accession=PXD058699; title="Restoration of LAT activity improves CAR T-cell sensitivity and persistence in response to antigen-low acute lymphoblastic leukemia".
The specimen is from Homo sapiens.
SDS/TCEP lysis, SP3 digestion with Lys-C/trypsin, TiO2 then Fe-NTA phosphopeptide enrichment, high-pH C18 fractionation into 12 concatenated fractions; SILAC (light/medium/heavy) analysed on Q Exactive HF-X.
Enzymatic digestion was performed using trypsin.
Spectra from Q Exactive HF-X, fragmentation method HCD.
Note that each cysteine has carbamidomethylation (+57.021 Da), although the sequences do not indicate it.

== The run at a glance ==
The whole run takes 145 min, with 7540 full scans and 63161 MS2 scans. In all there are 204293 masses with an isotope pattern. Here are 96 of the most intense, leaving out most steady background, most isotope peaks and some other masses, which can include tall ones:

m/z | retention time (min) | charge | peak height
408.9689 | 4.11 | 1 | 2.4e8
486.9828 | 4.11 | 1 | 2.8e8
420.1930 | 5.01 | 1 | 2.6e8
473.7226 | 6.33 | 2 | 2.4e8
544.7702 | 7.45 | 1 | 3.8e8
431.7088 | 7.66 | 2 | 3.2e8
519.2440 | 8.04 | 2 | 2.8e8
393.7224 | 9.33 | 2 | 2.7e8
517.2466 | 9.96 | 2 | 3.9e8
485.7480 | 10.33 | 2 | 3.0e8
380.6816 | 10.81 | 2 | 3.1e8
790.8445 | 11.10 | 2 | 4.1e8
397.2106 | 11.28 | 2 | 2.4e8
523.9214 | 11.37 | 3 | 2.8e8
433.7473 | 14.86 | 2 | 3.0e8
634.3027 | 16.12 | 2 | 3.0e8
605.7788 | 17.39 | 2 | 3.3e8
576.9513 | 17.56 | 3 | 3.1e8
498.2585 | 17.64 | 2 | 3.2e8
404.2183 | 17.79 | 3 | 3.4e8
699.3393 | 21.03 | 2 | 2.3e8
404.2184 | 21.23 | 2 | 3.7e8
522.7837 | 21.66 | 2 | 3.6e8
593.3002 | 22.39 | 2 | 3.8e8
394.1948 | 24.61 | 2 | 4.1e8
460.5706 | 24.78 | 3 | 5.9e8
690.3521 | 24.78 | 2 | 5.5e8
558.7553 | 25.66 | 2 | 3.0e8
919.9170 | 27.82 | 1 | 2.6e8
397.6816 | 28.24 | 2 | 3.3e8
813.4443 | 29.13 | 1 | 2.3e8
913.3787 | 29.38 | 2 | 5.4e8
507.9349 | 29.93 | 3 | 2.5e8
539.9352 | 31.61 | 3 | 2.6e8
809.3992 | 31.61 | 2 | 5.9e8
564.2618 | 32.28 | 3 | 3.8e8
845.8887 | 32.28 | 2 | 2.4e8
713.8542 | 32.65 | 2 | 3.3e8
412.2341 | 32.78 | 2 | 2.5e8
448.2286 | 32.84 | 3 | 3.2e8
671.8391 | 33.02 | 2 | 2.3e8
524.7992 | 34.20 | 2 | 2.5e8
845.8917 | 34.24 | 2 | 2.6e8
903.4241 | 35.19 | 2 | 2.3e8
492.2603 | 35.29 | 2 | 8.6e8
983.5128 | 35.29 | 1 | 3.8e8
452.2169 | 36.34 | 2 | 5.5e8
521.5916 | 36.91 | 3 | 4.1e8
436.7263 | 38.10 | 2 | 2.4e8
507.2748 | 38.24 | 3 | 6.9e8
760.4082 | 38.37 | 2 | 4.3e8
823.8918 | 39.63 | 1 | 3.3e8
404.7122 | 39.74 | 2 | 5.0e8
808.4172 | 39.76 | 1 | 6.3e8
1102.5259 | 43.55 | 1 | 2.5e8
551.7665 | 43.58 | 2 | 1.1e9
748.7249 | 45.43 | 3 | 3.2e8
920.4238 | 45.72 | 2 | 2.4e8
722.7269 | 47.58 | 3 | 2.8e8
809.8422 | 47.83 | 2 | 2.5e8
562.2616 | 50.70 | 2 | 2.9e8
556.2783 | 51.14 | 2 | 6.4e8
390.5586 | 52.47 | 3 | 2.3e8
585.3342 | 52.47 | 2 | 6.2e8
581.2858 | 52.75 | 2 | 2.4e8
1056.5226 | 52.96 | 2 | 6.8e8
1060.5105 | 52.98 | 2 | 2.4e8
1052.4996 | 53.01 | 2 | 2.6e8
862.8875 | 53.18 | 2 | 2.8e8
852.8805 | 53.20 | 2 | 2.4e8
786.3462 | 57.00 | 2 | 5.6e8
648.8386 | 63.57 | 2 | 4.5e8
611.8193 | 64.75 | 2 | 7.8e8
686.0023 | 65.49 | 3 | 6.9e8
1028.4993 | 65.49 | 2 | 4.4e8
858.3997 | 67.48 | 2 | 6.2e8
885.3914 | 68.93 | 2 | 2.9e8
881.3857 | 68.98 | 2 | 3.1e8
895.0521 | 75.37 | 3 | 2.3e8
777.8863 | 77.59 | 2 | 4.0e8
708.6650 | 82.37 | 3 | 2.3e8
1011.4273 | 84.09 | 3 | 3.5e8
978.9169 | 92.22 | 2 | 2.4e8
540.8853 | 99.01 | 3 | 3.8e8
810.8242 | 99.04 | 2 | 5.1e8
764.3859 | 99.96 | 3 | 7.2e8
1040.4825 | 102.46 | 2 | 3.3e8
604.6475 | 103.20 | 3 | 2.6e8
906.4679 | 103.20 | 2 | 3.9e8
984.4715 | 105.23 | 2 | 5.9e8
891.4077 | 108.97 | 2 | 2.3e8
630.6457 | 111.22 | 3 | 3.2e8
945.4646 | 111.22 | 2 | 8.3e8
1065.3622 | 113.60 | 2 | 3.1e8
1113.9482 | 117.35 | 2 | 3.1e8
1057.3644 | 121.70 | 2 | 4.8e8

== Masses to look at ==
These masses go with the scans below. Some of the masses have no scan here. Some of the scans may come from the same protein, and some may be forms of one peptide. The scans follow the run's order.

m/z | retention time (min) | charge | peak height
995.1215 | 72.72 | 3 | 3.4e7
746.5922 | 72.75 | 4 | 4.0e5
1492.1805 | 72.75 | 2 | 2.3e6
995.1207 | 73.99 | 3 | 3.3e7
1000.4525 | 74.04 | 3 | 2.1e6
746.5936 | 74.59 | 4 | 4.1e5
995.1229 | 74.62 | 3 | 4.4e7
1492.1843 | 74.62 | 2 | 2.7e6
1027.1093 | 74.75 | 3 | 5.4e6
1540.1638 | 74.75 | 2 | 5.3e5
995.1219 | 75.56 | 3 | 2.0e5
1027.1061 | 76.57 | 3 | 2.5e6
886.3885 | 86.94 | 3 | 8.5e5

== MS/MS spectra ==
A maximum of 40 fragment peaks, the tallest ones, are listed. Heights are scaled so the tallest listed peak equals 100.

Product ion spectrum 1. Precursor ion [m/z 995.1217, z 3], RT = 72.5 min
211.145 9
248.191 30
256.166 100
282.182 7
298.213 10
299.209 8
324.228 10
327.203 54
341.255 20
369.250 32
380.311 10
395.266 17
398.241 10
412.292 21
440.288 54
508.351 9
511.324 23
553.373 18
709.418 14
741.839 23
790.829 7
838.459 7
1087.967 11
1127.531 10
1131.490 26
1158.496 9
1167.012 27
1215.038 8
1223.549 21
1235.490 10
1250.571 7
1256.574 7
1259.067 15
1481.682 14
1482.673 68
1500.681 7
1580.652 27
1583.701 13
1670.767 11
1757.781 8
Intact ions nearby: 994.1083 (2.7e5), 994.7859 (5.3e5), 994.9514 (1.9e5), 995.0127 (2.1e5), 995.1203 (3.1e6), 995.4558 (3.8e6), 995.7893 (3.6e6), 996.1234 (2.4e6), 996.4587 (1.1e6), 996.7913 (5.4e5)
Top candidate: LAALALASSENSSSTPEECEEMS[+79.9663]EK[+4.0251]PK[+4.0251] [0.99]
Fragment matches: {"248.191": "y2", "256.166": "b3", "298.213": "internal LAL", "327.203": "internal AALA", "341.255": "a4", "369.250": "b4", "380.311": "y3", "412.292": "a5", "440.288": "b5", "553.373": "b6", "709.418": "y6-H3PO4", "741.839": "y12-H3PO4^2", "790.829": "y12^2", "838.459": "y7-H3PO4", "1087.967": "y19-H3PO4^2", "1127.531": "y9-H3PO4", "1131.490": "y20-H3PO4^2", "1167.012": "y21-H3PO4^2", "1223.549": "y22-H3PO4^2", "1256.574": "y10-H3PO4", "1259.067": "y23-H3PO4^2", "1482.673": "y12-H3PO4", "1580.652": "y12", "1670.767": "y14-H3PO4", "1757.781": "y15-H3PO4"}

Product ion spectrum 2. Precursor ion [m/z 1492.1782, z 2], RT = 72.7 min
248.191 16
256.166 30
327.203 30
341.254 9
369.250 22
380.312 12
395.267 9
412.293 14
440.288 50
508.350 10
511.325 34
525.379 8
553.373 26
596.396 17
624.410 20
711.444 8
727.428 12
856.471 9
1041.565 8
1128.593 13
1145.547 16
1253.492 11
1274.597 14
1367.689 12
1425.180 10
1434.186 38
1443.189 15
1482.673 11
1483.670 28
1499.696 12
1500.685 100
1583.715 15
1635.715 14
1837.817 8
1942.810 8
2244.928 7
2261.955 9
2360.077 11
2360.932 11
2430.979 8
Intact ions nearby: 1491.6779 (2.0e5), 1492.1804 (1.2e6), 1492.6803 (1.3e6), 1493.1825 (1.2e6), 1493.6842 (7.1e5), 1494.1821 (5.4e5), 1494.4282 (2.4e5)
The same neutral mass as scan 1, at another charge and at about the same time. A modification may sit on another residue here, which would move the fragments between the two sites. The peaks in common include that scan's b3, b4, b5, b6, y2 and y3.
Top candidate: LAALALASSENSSST[+79.9663]PEECEEMSEK[+4.0251]PK[+4.0251] [0.80] or LAALALASSENSS[+79.9663]STPEECEEMSEK[+4.0251]PK[+4.0251] [0.10] or LAALALASSENSSS[+79.9663]TPEECEEMSEK[+4.0251]PK[+4.0251] [0.05]
Fragment matches, assuming the first: {"248.191": "y2", "256.166": "b3", "327.203": "internal AALA", "341.254": "a4", "369.250": "b4", "380.312": "y3", "412.293": "a5", "440.288": "b5", "525.379": "a6", "553.373": "b6", "624.410": "b7", "711.444": "b8", "727.428": "y6", "856.471": "y7", "1041.565": "b11", "1128.593": "b12", "1145.547": "y9", "1274.597": "y10", "1443.189": "precursor-H3PO4^2", "1482.673": "y12-H2O", "1483.670": "b15", "1500.685": "y12", "1583.715": "y13-H3PO4", "1942.810": "y16", "2261.955": "y20-H3PO4", "2430.979": "y21"}

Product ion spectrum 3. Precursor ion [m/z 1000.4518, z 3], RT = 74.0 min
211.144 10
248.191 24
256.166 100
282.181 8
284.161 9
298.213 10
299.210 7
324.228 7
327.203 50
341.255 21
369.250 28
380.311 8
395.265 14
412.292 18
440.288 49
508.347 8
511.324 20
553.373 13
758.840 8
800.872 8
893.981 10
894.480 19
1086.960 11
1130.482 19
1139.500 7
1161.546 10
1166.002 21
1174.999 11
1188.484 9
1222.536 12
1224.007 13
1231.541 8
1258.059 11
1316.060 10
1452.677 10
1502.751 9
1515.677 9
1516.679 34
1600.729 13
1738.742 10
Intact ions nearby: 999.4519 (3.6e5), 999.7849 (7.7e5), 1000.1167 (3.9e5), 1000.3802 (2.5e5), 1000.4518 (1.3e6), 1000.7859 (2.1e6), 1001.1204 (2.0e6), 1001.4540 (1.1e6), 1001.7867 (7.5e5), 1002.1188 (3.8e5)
Top candidate: LAALALASSENSSST[+79.9663]PEECEEM[+15.9949]SEK[+4.0251]PK[+4.0251] [0.25] or LAALALASSENSS[+79.9663]STPEECEEM[+15.9949]SEK[+4.0251]PK[+4.0251] [0.15] or LAALALASS[+79.9663]ENSSSTPEECEEM[+15.9949]SEK[+4.0251]PK[+4.0251] [0.15] or LAALALAS[+79.9663]SENSSSTPEECEEM[+15.9949]SEK[+4.0251]PK[+4.0251] [0.15]
Fragment matches, assuming the first: {"248.191": "y2", "256.166": "b3", "298.213": "internal LAL", "327.203": "internal AALA", "341.255": "a4", "369.250": "b4", "380.311": "y3", "412.292": "a5", "440.288": "b5", "553.373": "b6", "758.840": "y12^2", "1161.546": "y9", "1174.999": "y21-H3PO4^2", "1188.484": "y20^2", "1231.541": "y22-H3PO4^2", "1316.060": "y23^2", "1452.677": "y12-CH4SO", "1516.679": "y12"}

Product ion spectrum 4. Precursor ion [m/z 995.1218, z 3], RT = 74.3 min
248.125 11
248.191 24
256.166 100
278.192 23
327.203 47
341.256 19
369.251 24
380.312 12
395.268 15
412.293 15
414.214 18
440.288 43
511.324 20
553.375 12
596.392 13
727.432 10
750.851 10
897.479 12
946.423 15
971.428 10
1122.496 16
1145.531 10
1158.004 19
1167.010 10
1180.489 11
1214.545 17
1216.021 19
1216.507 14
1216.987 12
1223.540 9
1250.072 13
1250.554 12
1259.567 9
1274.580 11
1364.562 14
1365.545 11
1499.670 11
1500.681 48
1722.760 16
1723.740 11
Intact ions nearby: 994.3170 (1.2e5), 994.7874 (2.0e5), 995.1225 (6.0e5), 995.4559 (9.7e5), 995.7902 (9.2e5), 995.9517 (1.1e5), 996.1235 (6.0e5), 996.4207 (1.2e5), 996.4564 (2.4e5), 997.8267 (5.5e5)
Top candidate: LAALALAS[+79.9663]SENSSSTPEECEEMSEK[+4.0251]PK[+4.0251] [0.20] or LAALALASSENSSST[+79.9663]PEECEEMSEK[+4.0251]PK[+4.0251] [0.20] or LAALALASSENSS[+79.9663]STPEECEEMSEK[+4.0251]PK[+4.0251] [0.15] or LAALALASSENS[+79.9663]SSTPEECEEMSEK[+4.0251]PK[+4.0251] [0.15]
Fragment matches, assuming the first: {"248.191": "y2", "256.166": "b3", "327.203": "internal AALA", "341.256": "a4", "369.251": "b4", "380.312": "y3", "412.293": "a5", "440.288": "b5", "553.375": "b6", "596.392": "y5", "727.432": "y6", "750.851": "y12^2", "1145.531": "y9", "1167.010": "y21-H3PO4^2", "1180.489": "y20^2", "1223.540": "y22-H3PO4^2", "1274.580": "y10", "1500.681": "y12"}

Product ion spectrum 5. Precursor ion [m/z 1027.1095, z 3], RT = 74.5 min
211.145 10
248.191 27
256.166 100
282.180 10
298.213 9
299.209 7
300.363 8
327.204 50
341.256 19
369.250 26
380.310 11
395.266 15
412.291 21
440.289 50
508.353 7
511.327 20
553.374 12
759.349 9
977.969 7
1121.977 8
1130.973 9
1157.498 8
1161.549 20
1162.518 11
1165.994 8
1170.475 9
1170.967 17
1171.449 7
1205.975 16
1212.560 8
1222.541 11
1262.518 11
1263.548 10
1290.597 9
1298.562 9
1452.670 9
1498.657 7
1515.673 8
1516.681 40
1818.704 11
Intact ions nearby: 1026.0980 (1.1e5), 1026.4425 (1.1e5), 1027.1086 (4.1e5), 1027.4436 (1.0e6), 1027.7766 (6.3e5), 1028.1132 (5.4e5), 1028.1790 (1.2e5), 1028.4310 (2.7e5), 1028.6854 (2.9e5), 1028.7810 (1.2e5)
Top candidate: LAALALAS[+79.9663]SENSSST[+79.9663]PEECEEM[+15.9949]SEK[+4.0251]PK[+4.0251] [0.10] or LAALALASSENS[+79.9663]SST[+79.9663]PEECEEM[+15.9949]SEK[+4.0251]PK[+4.0251] [0.10] or LAALALASSENSS[+79.9663]ST[+79.9663]PEECEEM[+15.9949]SEK[+4.0251]PK[+4.0251] [0.10] or LAALALAS[+79.9663]S[+79.9663]ENSSSTPEECEEM[+15.9949]SEK[+4.0251]PK[+4.0251] [0.05]
Fragment matches, assuming the first: {"248.191": "y2", "256.166": "b3", "298.213": "internal LAL", "327.204": "internal AALA", "341.256": "a4", "369.250": "b4", "380.310": "y3", "412.291": "a5", "440.289": "b5", "553.374": "b6", "1161.549": "y9", "1290.597": "y10", "1498.657": "y12-H2O", "1516.681": "y12"}

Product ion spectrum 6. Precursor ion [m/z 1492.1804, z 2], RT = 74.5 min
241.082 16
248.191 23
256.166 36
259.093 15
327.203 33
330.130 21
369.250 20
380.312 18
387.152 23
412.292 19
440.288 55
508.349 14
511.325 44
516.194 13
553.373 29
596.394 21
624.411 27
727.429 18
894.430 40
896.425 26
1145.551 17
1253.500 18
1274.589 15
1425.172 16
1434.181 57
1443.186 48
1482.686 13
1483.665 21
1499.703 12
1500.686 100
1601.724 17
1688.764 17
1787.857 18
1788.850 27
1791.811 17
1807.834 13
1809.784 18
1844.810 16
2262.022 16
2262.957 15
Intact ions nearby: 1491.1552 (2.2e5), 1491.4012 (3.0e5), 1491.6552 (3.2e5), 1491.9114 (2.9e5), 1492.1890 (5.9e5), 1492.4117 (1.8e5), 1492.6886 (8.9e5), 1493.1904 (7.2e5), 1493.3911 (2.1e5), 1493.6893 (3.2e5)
Top candidate: LAALALASSENSS[+79.9663]STPEECEEMSEK[+4.0251]PK[+4.0251] [0.35] or LAALALASS[+79.9663]ENSSSTPEECEEMSEK[+4.0251]PK[+4.0251] [0.20] or LAALALASSENS[+79.9663]SSTPEECEEMSEK[+4.0251]PK[+4.0251] [0.15] or LAALALAS[+79.9663]SENSSSTPEECEEMSEK[+4.0251]PK[+4.0251] [0.15]
Fragment matches, assuming the first: {"241.082": "internal EE-H2O", "248.191": "y2", "256.166": "b3", "259.093": "internal EE", "327.203": "internal AALA", "369.250": "b4", "380.312": "y3", "412.292": "a5", "440.288": "b5", "553.373": "b6", "596.394": "y5", "624.411": "b7", "727.429": "y6", "1145.551": "y9", "1274.589": "y10", "1443.186": "precursor-H3PO4^2", "1482.686": "y12-H2O", "1483.665": "b15", "1500.686": "y12", "1601.724": "y13", "1688.764": "y14", "1844.810": "y16-H3PO4"}

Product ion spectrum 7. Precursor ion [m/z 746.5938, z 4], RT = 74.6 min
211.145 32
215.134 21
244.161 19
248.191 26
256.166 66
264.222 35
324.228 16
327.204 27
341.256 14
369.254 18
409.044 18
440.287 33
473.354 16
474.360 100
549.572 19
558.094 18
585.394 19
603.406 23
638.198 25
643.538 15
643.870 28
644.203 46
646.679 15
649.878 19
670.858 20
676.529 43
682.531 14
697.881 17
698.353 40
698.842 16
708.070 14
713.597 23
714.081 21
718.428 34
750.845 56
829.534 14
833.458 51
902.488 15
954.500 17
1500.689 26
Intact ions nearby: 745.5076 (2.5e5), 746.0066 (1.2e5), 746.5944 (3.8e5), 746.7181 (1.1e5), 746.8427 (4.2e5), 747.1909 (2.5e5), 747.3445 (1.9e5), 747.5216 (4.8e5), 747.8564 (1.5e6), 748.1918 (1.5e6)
Top candidate: LAALALAS[+79.9663]SENSSSTPEECEEMSEK[+4.0251]PK[+4.0251] [0.15] or LAALALASS[+79.9663]ENSSSTPEECEEMSEK[+4.0251]PK[+4.0251] [0.10] or LAALALASSENS[+79.9663]SSTPEECEEMSEK[+4.0251]PK[+4.0251] [0.10] or LAALALASSENSS[+79.9663]STPEECEEMSEK[+4.0251]PK[+4.0251] [0.10]
Fragment matches, assuming the first: {"248.191": "y2", "256.166": "b3", "327.204": "internal AALA", "341.256": "a4", "369.254": "b4", "440.287": "b5", "750.845": "y12^2", "1500.689": "y12"}

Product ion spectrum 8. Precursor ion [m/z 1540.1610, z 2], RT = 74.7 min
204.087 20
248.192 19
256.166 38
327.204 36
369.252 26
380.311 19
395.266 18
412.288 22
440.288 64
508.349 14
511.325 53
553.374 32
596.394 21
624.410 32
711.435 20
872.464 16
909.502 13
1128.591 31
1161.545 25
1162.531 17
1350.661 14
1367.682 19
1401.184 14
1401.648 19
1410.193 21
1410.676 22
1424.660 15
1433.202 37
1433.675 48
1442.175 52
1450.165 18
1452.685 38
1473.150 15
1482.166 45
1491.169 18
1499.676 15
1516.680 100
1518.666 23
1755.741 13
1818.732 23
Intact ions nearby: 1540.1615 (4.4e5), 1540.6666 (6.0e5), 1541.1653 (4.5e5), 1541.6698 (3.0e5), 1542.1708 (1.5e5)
Top candidate: LAALALASSENSSS[+79.9663]T[+79.9663]PEECEEM[+15.9949]SEK[+4.0251]PK[+4.0251] [0.25] or LAALALASSENSS[+79.9663]ST[+79.9663]PEECEEM[+15.9949]SEK[+4.0251]PK[+4.0251] [0.20] or LAALALASSENSS[+79.9663]S[+79.9663]TPEECEEM[+15.9949]SEK[+4.0251]PK[+4.0251] [0.10] or LAALALASS[+79.9663]ENSSST[+79.9663]PEECEEM[+15.9949]SEK[+4.0251]PK[+4.0251] [0.10]
Fragment matches, assuming the first: {"248.192": "y2", "256.166": "b3", "327.204": "internal AALA", "369.252": "b4", "380.311": "y3", "440.288": "b5", "553.374": "b6", "596.394": "y5", "624.410": "b7", "711.435": "b8", "872.464": "y7", "909.502": "b10-H2O", "1128.591": "b12", "1161.545": "y9", "1452.685": "y12-CH4SO", "1491.169": "precursor-H3PO4^2", "1516.680": "y12"}

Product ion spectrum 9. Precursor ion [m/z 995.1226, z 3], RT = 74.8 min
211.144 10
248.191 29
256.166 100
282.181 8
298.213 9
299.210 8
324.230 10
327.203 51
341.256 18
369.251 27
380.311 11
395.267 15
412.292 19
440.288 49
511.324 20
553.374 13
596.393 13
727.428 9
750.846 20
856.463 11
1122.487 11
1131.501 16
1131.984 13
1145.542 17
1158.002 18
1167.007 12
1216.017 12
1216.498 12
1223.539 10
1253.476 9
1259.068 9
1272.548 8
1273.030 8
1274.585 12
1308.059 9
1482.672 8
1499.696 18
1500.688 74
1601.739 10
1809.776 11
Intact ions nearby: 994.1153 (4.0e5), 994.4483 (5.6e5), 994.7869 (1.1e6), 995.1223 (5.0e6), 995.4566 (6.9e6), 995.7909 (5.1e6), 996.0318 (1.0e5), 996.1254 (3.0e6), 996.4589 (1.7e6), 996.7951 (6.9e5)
Top candidate: LAALALAS[+79.9663]SENSSSTPEECEEMSEK[+4.0251]PK[+4.0251] [0.25] or LAALALASSENS[+79.9663]SSTPEECEEMSEK[+4.0251]PK[+4.0251] [0.20] or LAALALASS[+79.9663]ENSSSTPEECEEMSEK[+4.0251]PK[+4.0251] [0.20] or LAALALASSENSS[+79.9663]STPEECEEMSEK[+4.0251]PK[+4.0251] [0.15]
Fragment matches, assuming the first: {"248.191": "y2", "256.166": "b3", "298.213": "internal LAL", "327.203": "internal AALA", "341.256": "a4", "369.251": "b4", "380.311": "y3", "412.292": "a5", "440.288": "b5", "553.374": "b6", "596.393": "y5", "727.428": "y6", "750.846": "y12^2", "856.463": "y7", "1131.501": "y20-H3PO4^2", "1145.542": "y9", "1167.007": "y21-H3PO4^2", "1223.539": "y22-H3PO4^2", "1259.068": "y23-H3PO4^2", "1272.548": "y22^2", "1274.585": "y10", "1308.059": "y23^2", "1482.672": "y12-H2O", "1500.688": "y12", "1601.739": "y13"}

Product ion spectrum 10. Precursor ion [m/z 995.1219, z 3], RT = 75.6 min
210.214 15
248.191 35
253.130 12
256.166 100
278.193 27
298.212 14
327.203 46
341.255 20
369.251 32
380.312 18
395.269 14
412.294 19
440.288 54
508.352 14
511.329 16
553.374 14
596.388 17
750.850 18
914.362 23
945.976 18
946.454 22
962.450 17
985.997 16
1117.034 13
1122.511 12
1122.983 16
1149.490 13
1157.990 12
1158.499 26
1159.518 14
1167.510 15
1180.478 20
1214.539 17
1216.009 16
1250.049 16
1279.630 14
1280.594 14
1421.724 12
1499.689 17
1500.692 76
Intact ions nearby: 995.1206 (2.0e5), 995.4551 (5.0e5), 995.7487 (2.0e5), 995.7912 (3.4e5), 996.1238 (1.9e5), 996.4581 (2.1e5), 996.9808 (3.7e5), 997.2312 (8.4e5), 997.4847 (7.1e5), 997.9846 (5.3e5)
Top candidate: LAALALASSENSSST[+79.9663]PEECEEMSEK[+4.0251]PK[+4.0251] [0.20] or LAALALASSENSS[+79.9663]STPEECEEMSEK[+4.0251]PK[+4.0251] [0.15] or LAALALASSENS[+79.9663]SSTPEECEEMSEK[+4.0251]PK[+4.0251] [0.15] or LAALALASS[+79.9663]ENSSSTPEECEEMSEK[+4.0251]PK[+4.0251] [0.15]
Fragment matches, assuming the first: {"248.191": "y2", "256.166": "b3", "298.212": "internal LAL", "327.203": "internal AALA", "341.255": "a4", "369.251": "b4", "380.312": "y3", "412.294": "a5", "440.288": "b5", "553.374": "b6", "596.388": "y5", "750.850": "y12^2", "1180.478": "y20^2", "1500.692": "y12"}

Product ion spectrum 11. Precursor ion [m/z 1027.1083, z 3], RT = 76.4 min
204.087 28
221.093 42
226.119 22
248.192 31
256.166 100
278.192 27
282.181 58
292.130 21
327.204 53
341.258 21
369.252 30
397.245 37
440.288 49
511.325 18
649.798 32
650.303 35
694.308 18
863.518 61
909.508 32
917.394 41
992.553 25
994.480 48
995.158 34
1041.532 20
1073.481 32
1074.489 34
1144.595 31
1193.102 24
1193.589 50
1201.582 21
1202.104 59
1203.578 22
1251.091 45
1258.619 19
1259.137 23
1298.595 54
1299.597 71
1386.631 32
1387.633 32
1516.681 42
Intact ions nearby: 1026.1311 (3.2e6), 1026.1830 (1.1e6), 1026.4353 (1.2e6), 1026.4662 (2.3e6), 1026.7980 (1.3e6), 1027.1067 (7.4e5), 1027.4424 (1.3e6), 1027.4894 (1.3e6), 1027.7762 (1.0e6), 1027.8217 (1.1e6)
Top candidate: LAALALAS[+79.9663]SENSSST[+79.9663]PEECEEM[+15.9949]SEK[+4.0251]PK[+4.0251] [0.10] or LAALALASS[+79.9663]ENSSST[+79.9663]PEECEEM[+15.9949]SEK[+4.0251]PK[+4.0251] [0.05] or LAALALAS[+79.9663]SENSS[+79.9663]STPEECEEM[+15.9949]SEK[+4.0251]PK[+4.0251] [0.05] or LAALALAS[+79.9663]SENS[+79.9663]SSTPEECEEM[+15.9949]SEK[+4.0251]PK[+4.0251] [0.05]
Fragment matches, assuming the first: {"248.192": "y2", "256.166": "b3", "341.258": "a4", "369.252": "b4", "440.288": "b5", "909.508": "b10-H3PO4", "1516.681": "y12"}

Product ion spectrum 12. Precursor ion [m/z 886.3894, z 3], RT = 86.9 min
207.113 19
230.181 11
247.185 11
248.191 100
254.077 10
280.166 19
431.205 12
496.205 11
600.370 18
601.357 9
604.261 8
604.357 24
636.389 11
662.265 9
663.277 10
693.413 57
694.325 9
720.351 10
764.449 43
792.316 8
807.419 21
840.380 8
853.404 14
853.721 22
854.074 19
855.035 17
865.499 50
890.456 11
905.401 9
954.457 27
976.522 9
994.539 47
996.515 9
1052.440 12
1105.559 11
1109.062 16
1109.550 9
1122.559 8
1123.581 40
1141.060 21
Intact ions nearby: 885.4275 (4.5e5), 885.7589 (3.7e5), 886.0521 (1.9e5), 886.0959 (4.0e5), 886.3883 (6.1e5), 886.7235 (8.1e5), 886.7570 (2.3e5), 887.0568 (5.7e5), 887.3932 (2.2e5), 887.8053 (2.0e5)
Top candidate: SFS[+79.9663]K[+4.0251]EELM[+15.9949]SS[+79.9663]DLEETAGSTSIPK[+4.0251] [0.50] or S[+79.9663]FSK[+4.0251]EELM[+15.9949]SS[+79.9663]DLEETAGSTSIPK[+4.0251] [0.20] or SFS[+79.9663]K[+4.0251]EELM[+15.9949]S[+79.9663]SDLEETAGSTSIPK[+4.0251] [0.15] or S[+79.9663]FSK[+4.0251]EELM[+15.9949]S[+79.9663]SDLEETAGSTSIPK[+4.0251] [0.15]
Fragment matches, assuming the first: {"207.113": "a2", "230.181": "y2-H2O", "248.191": "y2", "636.389": "y6", "662.265": "b11-H3PO4^2", "663.277": "b5", "693.413": "y7", "764.449": "y8", "792.316": "b6", "807.419": "b7-H3PO4", "865.499": "y9", "905.401": "b7", "954.457": "b8-H3PO4", "976.522": "y10-H2O", "994.539": "y10", "1052.440": "b8", "1123.581": "y11"}

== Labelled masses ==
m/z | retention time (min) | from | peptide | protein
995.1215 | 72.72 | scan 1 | LAALALASSENSSSTPEECEEMS[+79.9663]EK[+4.0251]PK[+4.0251] | NOP56
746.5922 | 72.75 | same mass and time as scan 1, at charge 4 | LAALALASSENSSSTPEECEEMS[+79.9663]EK[+4.0251]PK[+4.0251] | NOP56
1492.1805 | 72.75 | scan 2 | LAALALASSENSSST[+79.9663]PEECEEMSEK[+4.0251]PK[+4.0251] (site uncertain) | NOP56
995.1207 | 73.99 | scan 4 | LAALALAS[+79.9663]SENSSSTPEECEEMSEK[+4.0251]PK[+4.0251] (only a guess) | NOP56, if the peptide is right
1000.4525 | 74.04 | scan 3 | LAALALASSENSSST[+79.9663]PEECEEM[+15.9949]SEK[+4.0251]PK[+4.0251] (only a guess) | NOP56, if the peptide is right
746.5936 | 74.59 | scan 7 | LAALALAS[+79.9663]SENSSSTPEECEEMSEK[+4.0251]PK[+4.0251] (only a guess) | NOP56, if the peptide is right
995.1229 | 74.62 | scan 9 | LAALALAS[+79.9663]SENSSSTPEECEEMSEK[+4.0251]PK[+4.0251] (site uncertain) | NOP56
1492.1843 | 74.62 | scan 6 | LAALALASSENSS[+79.9663]STPEECEEMSEK[+4.0251]PK[+4.0251] (site uncertain) | NOP56
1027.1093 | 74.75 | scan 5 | LAALALAS[+79.9663]SENSSST[+79.9663]PEECEEM[+15.9949]SEK[+4.0251]PK[+4.0251] (only a guess) | NOP56, if the peptide is right
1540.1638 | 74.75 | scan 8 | LAALALASSENSSS[+79.9663]T[+79.9663]PEECEEM[+15.9949]SEK[+4.0251]PK[+4.0251] (only a guess) | NOP56, if the peptide is right
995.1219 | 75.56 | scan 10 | LAALALASSENSSST[+79.9663]PEECEEMSEK[+4.0251]PK[+4.0251] (only a guess) | NOP56, if the peptide is right
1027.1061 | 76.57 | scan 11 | LAALALAS[+79.9663]SENSSST[+79.9663]PEECEEM[+15.9949]SEK[+4.0251]PK[+4.0251] (only a guess) | NOP56, if the peptide is right
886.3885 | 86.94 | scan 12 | SFS[+79.9663]K[+4.0251]EELM[+15.9949]SS[+79.9663]DLEETAGSTSIPK[+4.0251] (site uncertain) | NOP56

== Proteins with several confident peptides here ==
- Scans 1, 2, 6, 9 and 12: 2 peptides of Nucleolar protein 56 (NOP56, O00567). These scans cover residues 454-480 and 511-533 of its 594 residues. Scans 3, 4, 5, 7, 8, 10 and 11 may belong here too.